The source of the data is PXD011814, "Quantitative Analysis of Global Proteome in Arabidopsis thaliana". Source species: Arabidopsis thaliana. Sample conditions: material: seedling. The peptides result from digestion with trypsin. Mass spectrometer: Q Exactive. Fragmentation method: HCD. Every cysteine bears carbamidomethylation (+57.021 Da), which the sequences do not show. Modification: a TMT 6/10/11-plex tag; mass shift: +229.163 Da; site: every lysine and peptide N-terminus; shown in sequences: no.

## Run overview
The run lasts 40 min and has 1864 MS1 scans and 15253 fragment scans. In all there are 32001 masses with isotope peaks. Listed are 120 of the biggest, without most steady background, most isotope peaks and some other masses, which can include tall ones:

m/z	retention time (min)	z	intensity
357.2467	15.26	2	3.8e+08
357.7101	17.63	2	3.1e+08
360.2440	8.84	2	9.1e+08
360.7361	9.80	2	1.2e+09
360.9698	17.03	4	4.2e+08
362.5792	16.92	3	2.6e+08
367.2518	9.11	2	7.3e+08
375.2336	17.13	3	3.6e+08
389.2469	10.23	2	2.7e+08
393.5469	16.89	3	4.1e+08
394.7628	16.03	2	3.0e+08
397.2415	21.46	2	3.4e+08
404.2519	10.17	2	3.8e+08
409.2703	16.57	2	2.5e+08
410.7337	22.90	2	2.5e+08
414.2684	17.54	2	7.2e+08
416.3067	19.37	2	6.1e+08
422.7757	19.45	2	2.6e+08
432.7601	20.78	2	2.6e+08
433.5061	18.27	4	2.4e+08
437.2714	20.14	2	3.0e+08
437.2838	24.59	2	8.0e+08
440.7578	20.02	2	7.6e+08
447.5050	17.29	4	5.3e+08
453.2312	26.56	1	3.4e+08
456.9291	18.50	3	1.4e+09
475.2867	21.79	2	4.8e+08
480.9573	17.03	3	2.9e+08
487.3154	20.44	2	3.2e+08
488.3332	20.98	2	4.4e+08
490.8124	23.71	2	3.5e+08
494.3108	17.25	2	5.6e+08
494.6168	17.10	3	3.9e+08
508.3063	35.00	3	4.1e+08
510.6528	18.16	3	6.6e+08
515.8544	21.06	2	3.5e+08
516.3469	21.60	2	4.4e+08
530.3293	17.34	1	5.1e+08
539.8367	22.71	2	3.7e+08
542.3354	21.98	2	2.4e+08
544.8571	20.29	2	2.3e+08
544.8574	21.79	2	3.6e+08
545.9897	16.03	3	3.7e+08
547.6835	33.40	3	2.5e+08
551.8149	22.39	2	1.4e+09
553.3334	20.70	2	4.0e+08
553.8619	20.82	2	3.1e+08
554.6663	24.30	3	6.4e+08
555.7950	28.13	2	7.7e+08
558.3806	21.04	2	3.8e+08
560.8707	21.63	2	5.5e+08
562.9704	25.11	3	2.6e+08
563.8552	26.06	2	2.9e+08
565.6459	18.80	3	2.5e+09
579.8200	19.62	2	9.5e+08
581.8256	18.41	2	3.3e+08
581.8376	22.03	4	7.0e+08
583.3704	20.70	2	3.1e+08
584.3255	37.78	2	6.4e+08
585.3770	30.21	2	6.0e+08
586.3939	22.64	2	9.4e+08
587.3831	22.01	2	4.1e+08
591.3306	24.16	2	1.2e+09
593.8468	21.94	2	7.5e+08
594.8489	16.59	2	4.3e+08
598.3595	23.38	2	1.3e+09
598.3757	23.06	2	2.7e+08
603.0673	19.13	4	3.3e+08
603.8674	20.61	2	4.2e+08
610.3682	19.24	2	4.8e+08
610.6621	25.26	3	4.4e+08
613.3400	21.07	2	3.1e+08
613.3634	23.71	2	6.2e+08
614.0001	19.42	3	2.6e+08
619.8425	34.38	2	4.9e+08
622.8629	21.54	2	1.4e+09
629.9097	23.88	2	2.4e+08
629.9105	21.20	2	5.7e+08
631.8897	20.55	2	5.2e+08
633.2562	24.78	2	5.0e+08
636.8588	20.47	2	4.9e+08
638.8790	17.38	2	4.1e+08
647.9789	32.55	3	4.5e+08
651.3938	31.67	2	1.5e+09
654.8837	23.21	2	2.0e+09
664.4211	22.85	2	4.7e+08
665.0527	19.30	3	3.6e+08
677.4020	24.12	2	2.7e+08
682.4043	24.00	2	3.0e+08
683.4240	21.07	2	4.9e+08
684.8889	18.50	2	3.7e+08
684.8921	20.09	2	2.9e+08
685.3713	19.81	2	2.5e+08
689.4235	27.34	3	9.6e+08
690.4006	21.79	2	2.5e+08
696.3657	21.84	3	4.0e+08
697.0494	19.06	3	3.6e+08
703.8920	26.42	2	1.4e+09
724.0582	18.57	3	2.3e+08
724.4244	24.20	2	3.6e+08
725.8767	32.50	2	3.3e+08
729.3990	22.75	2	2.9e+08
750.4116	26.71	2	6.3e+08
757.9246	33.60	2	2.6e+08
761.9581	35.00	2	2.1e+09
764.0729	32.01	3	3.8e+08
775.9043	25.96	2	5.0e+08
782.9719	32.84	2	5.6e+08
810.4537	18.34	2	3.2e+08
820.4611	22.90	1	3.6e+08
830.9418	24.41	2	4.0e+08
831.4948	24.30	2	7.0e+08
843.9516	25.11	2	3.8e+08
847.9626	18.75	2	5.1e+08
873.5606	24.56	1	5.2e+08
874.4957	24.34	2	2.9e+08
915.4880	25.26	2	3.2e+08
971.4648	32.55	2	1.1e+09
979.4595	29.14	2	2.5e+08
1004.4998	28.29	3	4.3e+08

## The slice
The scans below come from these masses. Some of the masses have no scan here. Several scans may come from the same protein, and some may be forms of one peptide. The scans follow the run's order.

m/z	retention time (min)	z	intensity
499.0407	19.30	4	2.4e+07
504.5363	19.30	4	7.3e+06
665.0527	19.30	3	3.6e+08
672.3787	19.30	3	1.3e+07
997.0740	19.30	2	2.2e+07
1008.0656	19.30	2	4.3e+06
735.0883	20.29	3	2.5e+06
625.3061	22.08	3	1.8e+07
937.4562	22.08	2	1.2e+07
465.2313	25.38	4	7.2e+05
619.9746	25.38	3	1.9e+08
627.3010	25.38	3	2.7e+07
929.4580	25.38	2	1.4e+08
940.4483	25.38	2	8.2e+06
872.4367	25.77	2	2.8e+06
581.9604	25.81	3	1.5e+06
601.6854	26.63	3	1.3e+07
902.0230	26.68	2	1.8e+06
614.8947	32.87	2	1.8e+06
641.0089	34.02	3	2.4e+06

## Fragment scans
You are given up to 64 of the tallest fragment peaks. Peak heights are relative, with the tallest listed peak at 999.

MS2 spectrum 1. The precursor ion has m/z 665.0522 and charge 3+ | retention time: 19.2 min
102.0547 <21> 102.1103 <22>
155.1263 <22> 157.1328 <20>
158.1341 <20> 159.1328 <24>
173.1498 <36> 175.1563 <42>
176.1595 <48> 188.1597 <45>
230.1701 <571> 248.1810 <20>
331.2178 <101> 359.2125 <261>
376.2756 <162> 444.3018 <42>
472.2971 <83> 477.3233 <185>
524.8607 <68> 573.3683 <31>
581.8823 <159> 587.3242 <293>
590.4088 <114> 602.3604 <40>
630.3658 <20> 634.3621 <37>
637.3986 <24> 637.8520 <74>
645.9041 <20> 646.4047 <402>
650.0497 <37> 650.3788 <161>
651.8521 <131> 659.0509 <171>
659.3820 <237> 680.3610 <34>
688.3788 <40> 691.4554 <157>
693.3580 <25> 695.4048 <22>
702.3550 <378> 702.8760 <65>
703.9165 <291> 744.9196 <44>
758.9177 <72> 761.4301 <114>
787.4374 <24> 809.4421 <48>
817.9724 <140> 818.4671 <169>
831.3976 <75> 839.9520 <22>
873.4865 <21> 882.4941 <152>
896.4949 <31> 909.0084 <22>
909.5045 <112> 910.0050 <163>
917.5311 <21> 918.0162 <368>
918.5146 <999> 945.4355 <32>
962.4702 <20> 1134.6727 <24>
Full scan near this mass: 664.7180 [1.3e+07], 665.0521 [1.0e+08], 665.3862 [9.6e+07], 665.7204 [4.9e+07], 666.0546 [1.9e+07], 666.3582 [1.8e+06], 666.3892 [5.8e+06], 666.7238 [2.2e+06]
Explained peaks:
whole tag	230.1701
y7++	646.4047
b4	702.3550
b3	587.3242
y8++	703.9165
b1	359.2125
prec-NH3+++	659.3820
y2	477.3233
prec-H2O+++	659.0509
y10++ iso1	818.4671
y1	376.2756
y6++	581.8823
y4	691.4554
y10++	817.9724
b7++	651.8521
y3	590.4088
y9++	761.4301
a1	331.2178
b2	472.2971
b5	831.3976
b9++	758.9177
y5++	524.8607
b10++	809.4421
a2	444.3018
b6	945.4355
y6-NH3++	573.3683
y7-H2O++	637.3986
y8-NH3++	695.4048
immonium E	102.0547
Top candidate: EIDDENKTLTK (prob. 99%)
Source protein: AT4G23670 protein (At4g23670, Q9SUR0)

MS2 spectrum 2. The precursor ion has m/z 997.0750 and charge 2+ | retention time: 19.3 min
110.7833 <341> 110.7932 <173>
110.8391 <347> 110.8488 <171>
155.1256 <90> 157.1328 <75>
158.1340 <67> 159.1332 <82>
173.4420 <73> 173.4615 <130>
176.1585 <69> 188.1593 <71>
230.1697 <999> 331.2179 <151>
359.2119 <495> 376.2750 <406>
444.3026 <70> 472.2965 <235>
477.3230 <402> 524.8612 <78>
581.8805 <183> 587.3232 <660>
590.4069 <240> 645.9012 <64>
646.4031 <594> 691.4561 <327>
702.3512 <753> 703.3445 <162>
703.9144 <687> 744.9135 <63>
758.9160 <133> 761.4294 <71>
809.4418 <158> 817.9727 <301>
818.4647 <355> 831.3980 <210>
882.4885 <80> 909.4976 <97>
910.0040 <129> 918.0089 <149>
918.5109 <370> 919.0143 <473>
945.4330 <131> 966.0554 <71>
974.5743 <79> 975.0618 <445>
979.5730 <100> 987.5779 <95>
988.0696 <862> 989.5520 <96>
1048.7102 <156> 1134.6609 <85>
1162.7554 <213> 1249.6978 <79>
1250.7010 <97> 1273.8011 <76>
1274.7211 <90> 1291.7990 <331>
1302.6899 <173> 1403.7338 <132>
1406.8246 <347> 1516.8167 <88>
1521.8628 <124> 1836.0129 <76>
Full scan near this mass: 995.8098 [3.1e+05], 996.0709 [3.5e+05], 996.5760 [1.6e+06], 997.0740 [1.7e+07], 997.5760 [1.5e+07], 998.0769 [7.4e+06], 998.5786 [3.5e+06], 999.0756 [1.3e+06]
Same neutral mass as scan 1, at another charge and at about the same time. The peaks in common include scan 1's y3, y4, y5++, y6++, y7++, y8++, y9++ and y10++.
Explained peaks:
whole tag	230.1697
prec-H2O++	988.0696
b4	702.3512
y8++	703.9144
b3	587.3232
y7++	646.4031
b1	359.2119
y1	376.2750
y2	477.3230
y8	1406.8246
y7	1291.7990
y4	691.4561
y10++	817.9727
y3	590.4069
b2	472.2965
y6	1162.7554
b5	831.3980
y6++	581.8805
b7	1302.6899
b10++	809.4418
y5	1048.7102
a1	331.2179
b9++	758.9160
b8	1403.7338
b6	945.4330
y9	1521.8628
b9	1516.8167
y5++	524.8612
y9++	761.4294
a2	444.3026
Top candidate: EIDDENKTLTK (prob. 99%)
Source protein: AT4G23670 protein (At4g23670, Q9SUR0)

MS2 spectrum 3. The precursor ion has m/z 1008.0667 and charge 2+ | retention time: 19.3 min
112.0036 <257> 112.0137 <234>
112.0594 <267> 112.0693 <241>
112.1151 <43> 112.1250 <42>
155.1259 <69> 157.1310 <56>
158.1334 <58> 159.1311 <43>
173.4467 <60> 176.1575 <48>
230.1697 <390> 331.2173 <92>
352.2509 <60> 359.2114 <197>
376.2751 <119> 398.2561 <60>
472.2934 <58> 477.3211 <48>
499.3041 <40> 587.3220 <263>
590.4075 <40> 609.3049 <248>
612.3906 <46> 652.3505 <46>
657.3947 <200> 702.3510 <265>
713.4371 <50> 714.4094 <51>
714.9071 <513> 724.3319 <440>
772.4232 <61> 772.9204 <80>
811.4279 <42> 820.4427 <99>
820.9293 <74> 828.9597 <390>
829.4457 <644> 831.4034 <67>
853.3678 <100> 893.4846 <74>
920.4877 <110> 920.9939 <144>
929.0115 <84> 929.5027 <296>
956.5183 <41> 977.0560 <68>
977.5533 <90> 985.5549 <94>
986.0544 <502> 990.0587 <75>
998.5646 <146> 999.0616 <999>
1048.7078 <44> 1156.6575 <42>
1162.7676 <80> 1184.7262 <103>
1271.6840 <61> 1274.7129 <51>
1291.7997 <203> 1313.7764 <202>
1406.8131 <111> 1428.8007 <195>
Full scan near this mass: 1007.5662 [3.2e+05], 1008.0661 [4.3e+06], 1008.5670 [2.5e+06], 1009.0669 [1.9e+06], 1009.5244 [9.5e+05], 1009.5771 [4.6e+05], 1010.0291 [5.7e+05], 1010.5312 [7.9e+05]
Compared with scan 2, the neutral mass is about 21.98 Da heavier. Shared peaks include that scan's b2, b3, y1, y2, y3, y5, y6 and y7. Shifted by that mass, divided by the ion's charge: scan 2's b4 to 724.3319, b5 to 853.3678, y8 to 1428.8007, y8++ to 714.9071, y9++ to 772.4232.
Explained peaks:
prec-H2O++	999.0616
y8++	714.9071
b4	724.3319
y10++	828.9597
whole tag	230.1697
b3	587.3220
y7	1291.7997
b1	359.2114
y8	1428.8007
y1	376.2751
b5	853.3678
a1	331.2173
y9++ iso1	772.9204
y6	1162.7676
y9++	772.4232
b2	472.2934
y2	477.3211
y5	1048.7078
b10-H2O++	811.4279
y3	590.4075
Top candidate: EIDDENKTLTK + a sodium ion in place of a proton (+21.982 Da) (site open) (prob. 90%)
Source protein: AT4G23670 protein (At4g23670, Q9SUR0)

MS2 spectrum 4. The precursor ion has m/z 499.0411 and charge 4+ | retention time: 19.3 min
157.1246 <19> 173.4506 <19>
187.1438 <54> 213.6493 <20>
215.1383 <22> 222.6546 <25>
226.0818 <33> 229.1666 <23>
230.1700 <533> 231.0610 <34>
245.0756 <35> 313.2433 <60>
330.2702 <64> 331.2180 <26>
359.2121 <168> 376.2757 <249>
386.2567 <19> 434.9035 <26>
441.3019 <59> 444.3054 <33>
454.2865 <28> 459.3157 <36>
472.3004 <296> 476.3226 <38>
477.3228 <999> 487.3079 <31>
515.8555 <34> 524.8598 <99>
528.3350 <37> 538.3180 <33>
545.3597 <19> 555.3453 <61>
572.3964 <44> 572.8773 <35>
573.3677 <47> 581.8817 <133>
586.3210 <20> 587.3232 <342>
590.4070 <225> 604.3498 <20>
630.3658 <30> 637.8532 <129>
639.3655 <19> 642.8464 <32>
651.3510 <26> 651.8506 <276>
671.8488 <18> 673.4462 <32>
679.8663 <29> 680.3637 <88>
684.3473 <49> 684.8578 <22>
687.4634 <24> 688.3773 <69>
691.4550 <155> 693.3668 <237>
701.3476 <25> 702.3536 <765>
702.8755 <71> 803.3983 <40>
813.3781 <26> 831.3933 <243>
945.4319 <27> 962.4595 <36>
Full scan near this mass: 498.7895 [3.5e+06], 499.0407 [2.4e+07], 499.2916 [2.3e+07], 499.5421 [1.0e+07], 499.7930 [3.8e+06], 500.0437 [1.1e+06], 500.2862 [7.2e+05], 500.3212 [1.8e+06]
The same neutral mass as scan 2, in a different charge state and at about the same time. Recurring here: that scan's b5, b6, y1, y2, y3, y4, y5++ and y6++.
Explained peaks:
y2	477.3228
b4	702.3536
whole tag	230.1700
b3	587.3232
b2	472.3004
b7++	651.8506
y1	376.2757
b5	831.3933
b8-H2O++	693.3668
y3	590.4070
b1	359.2121
y4	691.4550
y6++	581.8817
y5++	524.8598
internal TL-CO	187.1438
y6-NH3++	573.3677
y3-H2O	572.3964
a5	803.3983
y2-H2O	459.3157
internal DE	245.0756
y6-H2O++	572.8773
internal DD	231.0610
y5-H2O++	515.8555
a2	444.3054
y4-H2O	673.4462
b7-H2O++	642.8464
b2-H2O	454.2865
b6	945.4319
a1	331.2180
b5-H2O	813.3781
internal TL	215.1383
Top candidate: EIDDENKTLTK (prob. 99%)
Source protein: AT4G23670 protein (At4g23670, Q9SUR0)

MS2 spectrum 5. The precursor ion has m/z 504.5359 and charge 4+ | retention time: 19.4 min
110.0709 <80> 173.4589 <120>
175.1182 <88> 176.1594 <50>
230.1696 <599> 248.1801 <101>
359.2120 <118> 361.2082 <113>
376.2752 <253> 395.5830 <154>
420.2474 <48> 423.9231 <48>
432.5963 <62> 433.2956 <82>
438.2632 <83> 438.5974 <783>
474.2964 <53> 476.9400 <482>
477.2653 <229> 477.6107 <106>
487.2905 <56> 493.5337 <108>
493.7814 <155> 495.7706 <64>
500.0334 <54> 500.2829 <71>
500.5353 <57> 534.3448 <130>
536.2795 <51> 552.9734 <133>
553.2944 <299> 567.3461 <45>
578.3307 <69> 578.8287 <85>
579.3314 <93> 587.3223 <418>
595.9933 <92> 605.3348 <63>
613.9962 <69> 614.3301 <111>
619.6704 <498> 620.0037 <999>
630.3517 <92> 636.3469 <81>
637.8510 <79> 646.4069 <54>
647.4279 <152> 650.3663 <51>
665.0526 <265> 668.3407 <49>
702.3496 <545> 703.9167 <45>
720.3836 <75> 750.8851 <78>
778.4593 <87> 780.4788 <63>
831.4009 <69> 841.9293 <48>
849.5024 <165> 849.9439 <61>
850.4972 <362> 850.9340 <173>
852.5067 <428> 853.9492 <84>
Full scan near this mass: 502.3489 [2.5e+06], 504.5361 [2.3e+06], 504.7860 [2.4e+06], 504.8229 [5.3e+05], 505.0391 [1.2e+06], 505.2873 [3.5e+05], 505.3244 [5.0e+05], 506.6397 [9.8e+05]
Explained peaks: none made
Top candidate: no confident match

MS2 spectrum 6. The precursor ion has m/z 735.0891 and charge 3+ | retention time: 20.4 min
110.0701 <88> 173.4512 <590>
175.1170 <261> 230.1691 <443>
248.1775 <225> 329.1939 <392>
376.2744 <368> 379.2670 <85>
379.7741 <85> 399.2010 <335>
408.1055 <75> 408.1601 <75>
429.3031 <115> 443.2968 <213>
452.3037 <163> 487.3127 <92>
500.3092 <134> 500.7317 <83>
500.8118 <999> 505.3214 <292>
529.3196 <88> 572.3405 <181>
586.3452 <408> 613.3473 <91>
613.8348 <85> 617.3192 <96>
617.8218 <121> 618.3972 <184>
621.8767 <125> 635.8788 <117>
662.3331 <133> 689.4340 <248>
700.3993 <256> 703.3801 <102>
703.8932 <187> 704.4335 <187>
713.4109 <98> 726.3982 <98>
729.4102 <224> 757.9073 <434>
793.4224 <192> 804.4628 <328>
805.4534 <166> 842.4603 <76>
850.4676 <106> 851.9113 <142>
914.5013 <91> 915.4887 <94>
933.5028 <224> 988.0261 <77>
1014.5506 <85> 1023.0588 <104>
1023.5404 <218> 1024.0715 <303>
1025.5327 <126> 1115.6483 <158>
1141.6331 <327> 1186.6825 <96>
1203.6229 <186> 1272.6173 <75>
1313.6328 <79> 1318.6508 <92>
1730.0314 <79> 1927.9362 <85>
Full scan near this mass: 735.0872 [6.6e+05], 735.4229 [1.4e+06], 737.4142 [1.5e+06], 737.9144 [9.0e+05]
Explained peaks:
b5++	500.8118
whole tag	230.1691
b10++	757.9073
b7++	586.3452
y1	376.2744
y5	804.4628
y2	505.3214
b9++	700.3993
y4	689.4340
prec-NH3+++	729.4102
y6	933.5028
b4++	443.2968
b11++	793.4224
y9	1203.6229
y3	618.3972
b8++	635.8788
y6-H2O	915.4887
y2-H2O	487.3127
y10	1318.6508
b13++	914.5013
b6++	529.3196
b3++	379.2670
y7-H2O	1014.5506
Top candidate: KAVQN(+0.98)GNVEDAIEK (prob. 99%)
Source protein: Protein GID8 homolog (GID8, Q84WK5)

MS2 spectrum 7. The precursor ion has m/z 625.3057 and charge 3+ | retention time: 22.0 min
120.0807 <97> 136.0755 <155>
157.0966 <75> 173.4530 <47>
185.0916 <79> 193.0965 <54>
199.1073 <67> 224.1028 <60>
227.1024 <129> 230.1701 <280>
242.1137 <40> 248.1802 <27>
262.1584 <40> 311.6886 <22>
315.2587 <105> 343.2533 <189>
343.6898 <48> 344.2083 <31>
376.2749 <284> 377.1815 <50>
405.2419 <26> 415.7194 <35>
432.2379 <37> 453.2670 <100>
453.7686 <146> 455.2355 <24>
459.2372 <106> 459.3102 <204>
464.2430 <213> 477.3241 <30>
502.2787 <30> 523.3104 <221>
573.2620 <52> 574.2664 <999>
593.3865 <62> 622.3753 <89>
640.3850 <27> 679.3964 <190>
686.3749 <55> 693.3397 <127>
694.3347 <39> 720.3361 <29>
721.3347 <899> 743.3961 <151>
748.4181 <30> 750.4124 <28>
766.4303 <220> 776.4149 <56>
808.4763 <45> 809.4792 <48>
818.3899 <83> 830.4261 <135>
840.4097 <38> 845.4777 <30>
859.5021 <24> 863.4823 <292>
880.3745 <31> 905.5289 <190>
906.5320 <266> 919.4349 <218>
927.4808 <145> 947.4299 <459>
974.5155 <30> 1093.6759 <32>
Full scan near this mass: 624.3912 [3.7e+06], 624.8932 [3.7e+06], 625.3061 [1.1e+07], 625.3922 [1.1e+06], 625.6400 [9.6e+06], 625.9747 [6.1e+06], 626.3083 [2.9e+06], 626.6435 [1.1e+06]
Explained peaks:
b3	574.2664
b4	721.3347
b6	947.4299
y6-CH4SO	863.4823
y1	376.2749
whole tag	230.1701
y2	523.3104
y5-CH4SO	766.4303
a6	919.4349
y6++	464.2430
y2-CH4SO	459.3102
y4-CH4SO	679.3964
immonium Y	136.0755
y4	743.3961
y6	927.4808
y5	830.4261
internal PE	227.1024
a4	693.3397
b2	459.2372
immonium F	120.0807
y3-CH4SO	622.3753
b5	818.3899
internal PS	185.0916
internal PS-CO	157.0966
internal PE-CO	199.1073
internal PSG-H2O	224.1028
y3	686.3749
y3++	343.6898
y2++	262.1584
internal PSG	242.1137
y5++	415.7194
y6-H2O++	455.2355
y3-CH4SO++	311.6886
Top candidate: NDDFPEPSGYM(+15.99)K (prob. 99%)
Source protein: AT4G23670 protein (At4g23670, Q9SUR0)

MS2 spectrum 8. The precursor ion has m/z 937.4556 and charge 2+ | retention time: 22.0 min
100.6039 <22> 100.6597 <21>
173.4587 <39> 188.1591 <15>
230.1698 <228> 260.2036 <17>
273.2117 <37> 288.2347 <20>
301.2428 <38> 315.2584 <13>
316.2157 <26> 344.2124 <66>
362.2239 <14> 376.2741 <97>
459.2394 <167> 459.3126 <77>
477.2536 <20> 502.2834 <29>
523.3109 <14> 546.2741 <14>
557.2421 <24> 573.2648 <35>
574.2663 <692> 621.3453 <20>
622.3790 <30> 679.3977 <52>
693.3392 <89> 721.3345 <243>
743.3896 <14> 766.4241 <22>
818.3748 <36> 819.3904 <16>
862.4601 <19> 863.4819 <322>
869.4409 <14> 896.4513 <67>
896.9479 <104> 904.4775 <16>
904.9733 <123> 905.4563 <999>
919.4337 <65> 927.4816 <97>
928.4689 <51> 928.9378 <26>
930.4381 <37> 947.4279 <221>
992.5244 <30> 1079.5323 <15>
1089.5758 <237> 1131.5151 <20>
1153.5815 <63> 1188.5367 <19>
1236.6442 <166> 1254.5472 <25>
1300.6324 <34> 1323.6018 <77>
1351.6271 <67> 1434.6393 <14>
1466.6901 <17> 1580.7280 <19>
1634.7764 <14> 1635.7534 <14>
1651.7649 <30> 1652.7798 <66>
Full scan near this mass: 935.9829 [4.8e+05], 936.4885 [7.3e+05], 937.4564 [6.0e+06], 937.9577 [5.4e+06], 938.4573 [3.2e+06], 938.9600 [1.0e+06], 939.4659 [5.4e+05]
Same neutral mass as scan 7, in a different charge state and at about the same time. Shared peaks include scan 7's b2, b3, b4, b6, y1, y2, y4 and y6.
Explained peaks:
prec-CH4SO++	905.4563
b3	574.2663
y6-CH4SO	863.4819
b4	721.3345
y8-CH4SO	1089.5758
whole tag	230.1698
b6	947.4279
b2	459.2394
y9-CH4SO	1236.6442
y1	376.2741
y6	927.4816
a4	693.3392
y2-CH4SO	459.3126
b1	344.2124
a6	919.4337
y8	1153.5815
y4-CH4SO	679.3977
y9	1300.6324
y3-CH4SO	622.3790
y7-CH4SO	992.5244
a1	316.2157
prec-NH3++	928.9378
b3-NH3	557.2421
y5-CH4SO	766.4241
b8	1131.5151
b9	1188.5367
y11-CH4SO	1466.6901
y4	743.3896
y2	523.3109
a3	546.2741
b11-CH4SO	1434.6393
Top candidate: NDDFPEPSGYM(+15.99)K (prob. 99%)
Source protein: AT4G23670 protein (At4g23670, Q9SUR0)

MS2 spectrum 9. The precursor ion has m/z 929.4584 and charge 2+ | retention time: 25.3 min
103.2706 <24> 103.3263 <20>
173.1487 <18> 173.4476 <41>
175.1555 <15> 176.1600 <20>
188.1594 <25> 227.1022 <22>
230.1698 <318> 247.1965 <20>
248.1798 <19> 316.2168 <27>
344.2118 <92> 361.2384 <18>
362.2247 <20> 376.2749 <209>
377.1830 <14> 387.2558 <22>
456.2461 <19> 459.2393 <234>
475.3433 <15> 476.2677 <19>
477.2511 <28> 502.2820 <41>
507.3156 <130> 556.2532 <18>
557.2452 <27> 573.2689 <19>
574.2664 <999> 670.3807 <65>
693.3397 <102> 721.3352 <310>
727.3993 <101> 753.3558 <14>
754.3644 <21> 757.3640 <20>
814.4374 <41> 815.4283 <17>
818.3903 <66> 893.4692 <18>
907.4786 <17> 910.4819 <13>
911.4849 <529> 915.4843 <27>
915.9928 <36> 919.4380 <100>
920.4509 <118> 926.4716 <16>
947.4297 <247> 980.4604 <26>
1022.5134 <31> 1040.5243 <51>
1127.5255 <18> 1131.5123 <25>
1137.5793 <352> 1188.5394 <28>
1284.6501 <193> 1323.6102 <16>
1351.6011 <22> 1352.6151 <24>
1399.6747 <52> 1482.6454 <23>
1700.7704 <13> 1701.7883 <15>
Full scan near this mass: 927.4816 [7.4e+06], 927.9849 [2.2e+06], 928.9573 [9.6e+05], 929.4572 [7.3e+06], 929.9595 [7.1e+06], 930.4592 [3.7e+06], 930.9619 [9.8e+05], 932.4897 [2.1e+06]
Compared with scan 7, the neutral mass is about 15.99 Da lighter. The peaks in common include that scan's b2, b3, b4, b5, b6 and y1. Moved by the same mass: scan 7's y2 to 507.3156, y3 to 670.3807, y4 to 727.3993, y5 to 814.4374, y6 to 911.4849.
Explained peaks:
b3	574.2664
y6	911.4849
y8	1137.5793
whole tag	230.1698
b4	721.3352
b6	947.4297
b2	459.2393
y1	376.2749
y9	1284.6501
y2	507.3156
prec-H2O++	920.4509
a4	693.3397
y4	727.3993
a6	919.4380
b1	344.2118
b5	818.3903
y3	670.3807
y10	1399.6747
y7	1040.5243
y5	814.4374
y7-H2O	1022.5134
b9	1188.5394
a1	316.2168
b3-NH3	557.2452
b8	1131.5123
b10 iso1	1352.6151
b11	1482.6454
internal PE	227.1022
b10	1351.6011
y6++	456.2461
b3-H2O	556.2532
y6-H2O	893.4692
a10	1323.6102
Top candidate: NDDFPEPSGYMK (prob. 99%)
Source protein: AT4G23670 protein (At4g23670, Q9SUR0)

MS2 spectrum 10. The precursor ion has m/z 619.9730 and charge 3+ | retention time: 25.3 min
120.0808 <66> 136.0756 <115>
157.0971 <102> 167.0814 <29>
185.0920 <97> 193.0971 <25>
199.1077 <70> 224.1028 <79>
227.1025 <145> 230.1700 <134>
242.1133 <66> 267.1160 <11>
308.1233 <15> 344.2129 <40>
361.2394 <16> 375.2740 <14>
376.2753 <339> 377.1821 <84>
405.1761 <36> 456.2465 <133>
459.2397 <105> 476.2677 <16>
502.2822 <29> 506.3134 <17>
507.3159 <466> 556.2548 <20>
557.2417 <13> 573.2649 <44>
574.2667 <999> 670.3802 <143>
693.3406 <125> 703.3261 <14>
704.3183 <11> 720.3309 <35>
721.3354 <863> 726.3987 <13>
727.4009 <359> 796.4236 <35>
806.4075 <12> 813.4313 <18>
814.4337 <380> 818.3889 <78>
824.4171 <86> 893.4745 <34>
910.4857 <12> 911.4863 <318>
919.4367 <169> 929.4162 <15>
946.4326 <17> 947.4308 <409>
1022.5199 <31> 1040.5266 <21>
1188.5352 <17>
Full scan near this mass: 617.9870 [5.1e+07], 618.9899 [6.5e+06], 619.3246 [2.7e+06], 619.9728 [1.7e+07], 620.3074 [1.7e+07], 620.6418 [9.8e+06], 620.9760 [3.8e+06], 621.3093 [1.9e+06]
The same neutral mass as scan 9, at another charge and at about the same time. Recurring here: scan 9's y1, y2, y3, y4, y5, y6, y6++ and y7.
Explained peaks:
b3	574.2667
b4	721.3354
y2	507.3159
b6	947.4308
y5	814.4337
y4	727.4009
y1	376.2753
y6	911.4863
a6	919.4367
internal PE	227.1025
y3	670.3802
whole tag	230.1700
y6++	456.2465
a4	693.3406
immonium Y	136.0756
b2	459.2397
internal PS-CO	157.0971
internal PS	185.0920
internal PSG-H2O	224.1028
b5	818.3889
internal PE-CO	199.1077
internal PSG	242.1133
immonium F	120.0808
b1	344.2129
internal PSGY	405.1761
y5-H2O	796.4236
y6-H2O	893.4745
y7-H2O	1022.5199
internal PS-H2O	167.0814
y7	1040.5266
b3-H2O	556.2548
b9	1188.5352
internal SGY	308.1233
b6-H2O	929.4162
b4-H2O	703.3261
b3-NH3	557.2417
Top candidate: NDDFPEPSGYMK (prob. 99%)
Source protein: AT4G23670 protein (At4g23670, Q9SUR0)

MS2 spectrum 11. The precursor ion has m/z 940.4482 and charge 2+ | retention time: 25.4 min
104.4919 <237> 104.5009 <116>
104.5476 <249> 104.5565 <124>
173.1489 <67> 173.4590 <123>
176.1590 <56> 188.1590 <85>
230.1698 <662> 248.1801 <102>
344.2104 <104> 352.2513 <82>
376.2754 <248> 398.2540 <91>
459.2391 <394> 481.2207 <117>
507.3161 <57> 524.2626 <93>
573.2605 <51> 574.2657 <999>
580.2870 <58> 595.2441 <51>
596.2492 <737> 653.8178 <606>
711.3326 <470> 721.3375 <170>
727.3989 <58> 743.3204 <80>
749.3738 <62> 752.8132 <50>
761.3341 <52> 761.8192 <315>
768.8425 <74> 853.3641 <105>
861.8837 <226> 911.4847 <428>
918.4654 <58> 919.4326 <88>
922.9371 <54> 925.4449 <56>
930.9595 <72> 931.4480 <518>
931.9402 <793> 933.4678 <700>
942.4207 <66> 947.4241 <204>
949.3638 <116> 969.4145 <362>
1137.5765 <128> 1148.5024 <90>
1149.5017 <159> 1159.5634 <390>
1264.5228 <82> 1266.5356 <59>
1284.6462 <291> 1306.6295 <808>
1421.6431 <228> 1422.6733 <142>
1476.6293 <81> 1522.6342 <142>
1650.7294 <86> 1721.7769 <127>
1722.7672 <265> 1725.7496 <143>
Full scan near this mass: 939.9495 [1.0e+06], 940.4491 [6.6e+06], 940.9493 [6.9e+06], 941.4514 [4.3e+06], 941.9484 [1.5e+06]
Relative to scan 9, the neutral mass is about 21.98 Da heavier. Shared peaks include scan 9's b1, b2, b3, b4, y1, y2, y4 and y6. Shifted by that mass: that scan's b6 to 969.4145, y8 to 1159.5634, y9 to 1306.6295.
Explained peaks:
b3	574.2657
y9	1306.6295
prec-NH3++	931.9402
whole tag	230.1698
y9++	653.8178
prec-H2O++	931.4480
y10++	711.3326
y6	911.4847
b2	459.2391
y8	1159.5634
b6	969.4145
y1	376.2754
b4	721.3375
b1	344.2104
y11++	768.8425
y4	727.3989
y8++	580.2870
y2	507.3161
Top candidate: NDDFPEPSGYMK + a sodium ion in place of a proton (+21.982 Da) (site open) (prob. 90%)
Source protein: AT4G23670 protein (At4g23670, Q9SUR0)

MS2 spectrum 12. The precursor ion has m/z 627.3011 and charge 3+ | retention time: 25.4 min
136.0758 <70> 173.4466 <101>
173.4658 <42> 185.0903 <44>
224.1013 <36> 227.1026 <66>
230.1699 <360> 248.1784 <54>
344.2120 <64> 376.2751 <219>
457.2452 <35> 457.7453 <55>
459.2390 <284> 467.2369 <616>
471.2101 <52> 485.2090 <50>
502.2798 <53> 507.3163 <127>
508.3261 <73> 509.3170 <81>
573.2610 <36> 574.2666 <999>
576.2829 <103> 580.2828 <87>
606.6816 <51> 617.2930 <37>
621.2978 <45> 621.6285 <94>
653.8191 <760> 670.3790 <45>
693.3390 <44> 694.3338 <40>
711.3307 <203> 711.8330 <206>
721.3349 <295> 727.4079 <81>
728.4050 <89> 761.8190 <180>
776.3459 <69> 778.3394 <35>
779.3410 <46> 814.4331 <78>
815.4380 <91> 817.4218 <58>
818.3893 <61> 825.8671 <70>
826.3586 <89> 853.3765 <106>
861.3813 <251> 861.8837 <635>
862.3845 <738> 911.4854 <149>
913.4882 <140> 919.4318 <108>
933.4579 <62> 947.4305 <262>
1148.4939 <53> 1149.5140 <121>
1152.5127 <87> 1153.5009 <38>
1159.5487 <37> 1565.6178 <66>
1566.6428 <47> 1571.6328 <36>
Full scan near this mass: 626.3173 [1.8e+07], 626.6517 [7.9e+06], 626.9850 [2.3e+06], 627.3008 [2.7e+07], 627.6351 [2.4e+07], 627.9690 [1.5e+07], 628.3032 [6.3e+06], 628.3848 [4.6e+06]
Same neutral mass and time as scan 11, whose b4, y2, y4, y6, y8, y8++, y9++ and y10++ recur. So it is probably the same peptide, though this scan can't settle it alone.
Explained peaks: none made
Top candidate: none found

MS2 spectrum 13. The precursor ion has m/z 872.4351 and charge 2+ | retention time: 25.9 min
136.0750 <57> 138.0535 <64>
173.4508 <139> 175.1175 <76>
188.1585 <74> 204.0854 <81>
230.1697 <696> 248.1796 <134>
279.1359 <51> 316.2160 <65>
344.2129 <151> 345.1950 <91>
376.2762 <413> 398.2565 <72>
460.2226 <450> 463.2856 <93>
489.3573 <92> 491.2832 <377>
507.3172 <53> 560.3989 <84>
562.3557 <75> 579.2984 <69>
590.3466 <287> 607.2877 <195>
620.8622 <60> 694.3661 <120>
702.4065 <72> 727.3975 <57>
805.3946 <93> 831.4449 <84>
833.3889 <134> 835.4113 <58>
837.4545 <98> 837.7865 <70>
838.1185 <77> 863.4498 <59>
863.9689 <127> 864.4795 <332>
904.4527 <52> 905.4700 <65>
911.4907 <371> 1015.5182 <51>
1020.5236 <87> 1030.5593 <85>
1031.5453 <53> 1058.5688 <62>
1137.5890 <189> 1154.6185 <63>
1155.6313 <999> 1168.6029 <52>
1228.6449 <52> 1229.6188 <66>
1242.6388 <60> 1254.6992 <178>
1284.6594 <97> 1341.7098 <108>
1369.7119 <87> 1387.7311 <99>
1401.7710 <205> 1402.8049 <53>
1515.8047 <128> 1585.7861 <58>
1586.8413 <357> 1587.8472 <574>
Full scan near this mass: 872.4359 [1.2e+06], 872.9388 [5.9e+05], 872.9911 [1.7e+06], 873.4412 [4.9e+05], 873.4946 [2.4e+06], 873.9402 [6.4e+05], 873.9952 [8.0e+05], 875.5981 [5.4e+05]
Against scan 10, this peptide measures about 114.04 Da lighter. Recurring here: that scan's y1, y2, y4 and y6. Shifted by that mass: that scan's b2 to 345.1950 (b1 here), b3 to 460.2226 (b2 here), b4 to 607.2877 (b3 here), b6 to 833.3889 (b5 here).
Explained peaks:
whole tag	230.1697
b2	460.2226
y1	376.2762
y6	911.4907
b3	607.2877
y8	1137.5890
b5	833.3889
y9	1284.6594
a5	805.3946
b1	345.1950
a3	579.2984
immonium Y	136.0750
y4	727.3975
y2	507.3172
Top candidate: DDFPEPSGYMK (prob. 99%)
Source protein: AT4G23670 protein (At4g23670, Q9SUR0)

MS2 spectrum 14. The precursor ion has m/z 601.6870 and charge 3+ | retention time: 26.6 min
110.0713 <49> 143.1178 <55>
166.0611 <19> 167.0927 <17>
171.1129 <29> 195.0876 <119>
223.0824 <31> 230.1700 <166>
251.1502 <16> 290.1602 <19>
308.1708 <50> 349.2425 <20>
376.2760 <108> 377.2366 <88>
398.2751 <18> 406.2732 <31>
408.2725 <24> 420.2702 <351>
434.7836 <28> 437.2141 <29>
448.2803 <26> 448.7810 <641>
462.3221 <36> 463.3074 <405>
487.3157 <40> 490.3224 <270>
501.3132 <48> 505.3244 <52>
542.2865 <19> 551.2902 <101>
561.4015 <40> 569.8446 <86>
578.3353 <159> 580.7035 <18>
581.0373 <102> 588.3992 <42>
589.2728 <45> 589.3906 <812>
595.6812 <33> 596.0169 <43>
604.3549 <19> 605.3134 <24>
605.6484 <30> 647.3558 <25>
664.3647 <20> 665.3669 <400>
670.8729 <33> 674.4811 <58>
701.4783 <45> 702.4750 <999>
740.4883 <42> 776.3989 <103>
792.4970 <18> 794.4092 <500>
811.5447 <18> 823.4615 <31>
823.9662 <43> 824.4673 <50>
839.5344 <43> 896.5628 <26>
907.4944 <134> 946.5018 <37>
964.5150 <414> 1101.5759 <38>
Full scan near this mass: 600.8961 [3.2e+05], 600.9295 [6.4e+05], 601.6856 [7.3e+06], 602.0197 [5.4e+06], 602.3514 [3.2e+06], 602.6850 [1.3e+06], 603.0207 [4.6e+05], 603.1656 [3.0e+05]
Explained peaks:
b4	702.4750
b3	589.3906
b6++	448.7810
y5	794.4092
y7	964.5150
y2	463.3074
y4	665.3669
b5++	420.2702
b2	490.3224
whole tag	230.1700
y3	578.3353
y6	907.4944
internal HG	195.0876
y1	376.2760
y5-H2O	776.3989
y8++	551.2902
b1	377.2366
b8++	569.8446
a4	674.4811
internal GI-CO	143.1178
b7++	505.3244
internal IHG	308.1708
immonium H	110.0713
prec-H2O+++ iso1	596.0169
b5	839.5344
a3	561.4015
y8	1101.5759
y7-H2O	946.5018
b10++	670.8729
prec-H2O+++	595.6812
internal HGIE	437.2141
internal GI	171.1129
b6	896.5628
y4-H2O	647.3558
a1	349.2425
y8-H2O++	542.2865
b9-H2O++	604.3549
a5	811.5447
internal HG-CO	167.0927
internal IH	251.1502
Top candidate: FIVIHGIESDSK (prob. 99%)
Source protein: Photosynthetic NDH subunit of subcomplex B 1, chloroplastic (PNSB1, Q9S9N6)

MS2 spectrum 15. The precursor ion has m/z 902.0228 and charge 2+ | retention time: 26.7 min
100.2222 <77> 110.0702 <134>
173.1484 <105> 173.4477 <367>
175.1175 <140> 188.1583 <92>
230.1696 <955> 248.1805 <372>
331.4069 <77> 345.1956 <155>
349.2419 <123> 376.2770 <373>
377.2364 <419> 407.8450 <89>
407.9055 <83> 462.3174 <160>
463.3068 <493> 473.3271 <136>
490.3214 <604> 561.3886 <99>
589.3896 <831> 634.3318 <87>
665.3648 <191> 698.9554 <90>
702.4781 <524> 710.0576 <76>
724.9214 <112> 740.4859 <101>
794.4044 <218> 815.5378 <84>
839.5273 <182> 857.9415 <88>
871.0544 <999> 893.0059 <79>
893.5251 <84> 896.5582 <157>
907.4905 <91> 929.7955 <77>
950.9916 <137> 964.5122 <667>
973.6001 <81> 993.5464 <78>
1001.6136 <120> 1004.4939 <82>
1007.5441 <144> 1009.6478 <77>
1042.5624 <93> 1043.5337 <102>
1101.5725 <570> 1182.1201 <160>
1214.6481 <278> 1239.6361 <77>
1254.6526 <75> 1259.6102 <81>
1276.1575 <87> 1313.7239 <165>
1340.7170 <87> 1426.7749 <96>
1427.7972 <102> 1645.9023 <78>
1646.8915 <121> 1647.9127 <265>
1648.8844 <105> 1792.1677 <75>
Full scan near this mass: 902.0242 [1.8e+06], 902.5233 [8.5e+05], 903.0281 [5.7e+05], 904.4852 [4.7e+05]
The same neutral mass as scan 14, in a different charge state and at about the same time. Shared peaks include that scan's b6, y1, y2, y4, y5, y6, y7 and y8.
Explained peaks:
whole tag	230.1696
b3	589.3896
y7	964.5122
b2	490.3214
y8	1101.5725
b4	702.4781
y2	463.3068
b1	377.2364
y1	376.2770
y9	1214.6481
y5	794.4044
y4	665.3648
b5	839.5273
y10	1313.7239
b6	896.5582
immonium H	110.0702
a1	349.2419
b11	1427.7972
a3	561.3886
y6	907.4905
b10	1340.7170
prec-NH3++	893.5251
prec-H2O++	893.0059
b7	1009.6478
Top candidate: FIVIHGIESDSK (prob. 99%)
Source protein: Photosynthetic NDH subunit of subcomplex B 1, chloroplastic (PNSB1, Q9S9N6)

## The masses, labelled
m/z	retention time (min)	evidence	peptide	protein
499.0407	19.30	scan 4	EIDDENKTLTK	AT4G23670 protein (Q9SUR0)
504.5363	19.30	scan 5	unlabelled	-
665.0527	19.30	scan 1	EIDDENKTLTK	AT4G23670 protein (Q9SUR0)
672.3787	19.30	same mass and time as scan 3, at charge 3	EIDDENKTLTK, carrying a sodium ion in place of a proton (+21.982 Da) at an undetermined site	AT4G23670 protein (Q9SUR0)
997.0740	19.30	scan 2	EIDDENKTLTK	AT4G23670 protein (Q9SUR0)
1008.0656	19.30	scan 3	EIDDENKTLTK + a sodium ion in place of a proton (+21.982 Da) (site open)	AT4G23670 protein (Q9SUR0)
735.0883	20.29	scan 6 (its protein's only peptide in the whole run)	KAVQN(+0.98)GNVEDAIEK	GID8 (rests on one peptide)
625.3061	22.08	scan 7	NDDFPEPSGYM(+15.99)K	AT4G23670 protein (Q9SUR0)
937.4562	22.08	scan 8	NDDFPEPSGYM(+15.99)K	AT4G23670 protein (Q9SUR0)
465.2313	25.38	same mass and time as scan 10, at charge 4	NDDFPEPSGYMK	AT4G23670 protein (Q9SUR0)
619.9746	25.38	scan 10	NDDFPEPSGYMK	AT4G23670 protein (Q9SUR0)
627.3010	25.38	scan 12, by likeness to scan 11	NDDFPEPSGYMK with a sodium ion in place of a proton (+21.982 Da) (unlocalised)	AT4G23670 protein (Q9SUR0)
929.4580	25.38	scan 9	NDDFPEPSGYMK	AT4G23670 protein (Q9SUR0)
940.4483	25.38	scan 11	NDDFPEPSGYMK + a sodium ion in place of a proton (+21.982 Da) (site open)	AT4G23670 protein (Q9SUR0)
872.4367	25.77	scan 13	DDFPEPSGYMK	AT4G23670 protein (Q9SUR0)
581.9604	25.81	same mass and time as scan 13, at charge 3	DDFPEPSGYMK	AT4G23670 protein (Q9SUR0)
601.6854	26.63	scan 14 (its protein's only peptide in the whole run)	FIVIHGIESDSK	PNSB1 (rests on one peptide)
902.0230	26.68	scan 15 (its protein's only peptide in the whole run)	FIVIHGIESDSK	PNSB1 (rests on one peptide)
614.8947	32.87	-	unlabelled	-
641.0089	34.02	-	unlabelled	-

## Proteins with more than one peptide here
- Scans 1, 2, 3, 4, 7, 8, 9, 10, 11 and 13: 3 peptides of AT4G23670 protein (At4g23670, Q9SUR0). These scans cover residues 74-84 and 124-135 of its 151 residues.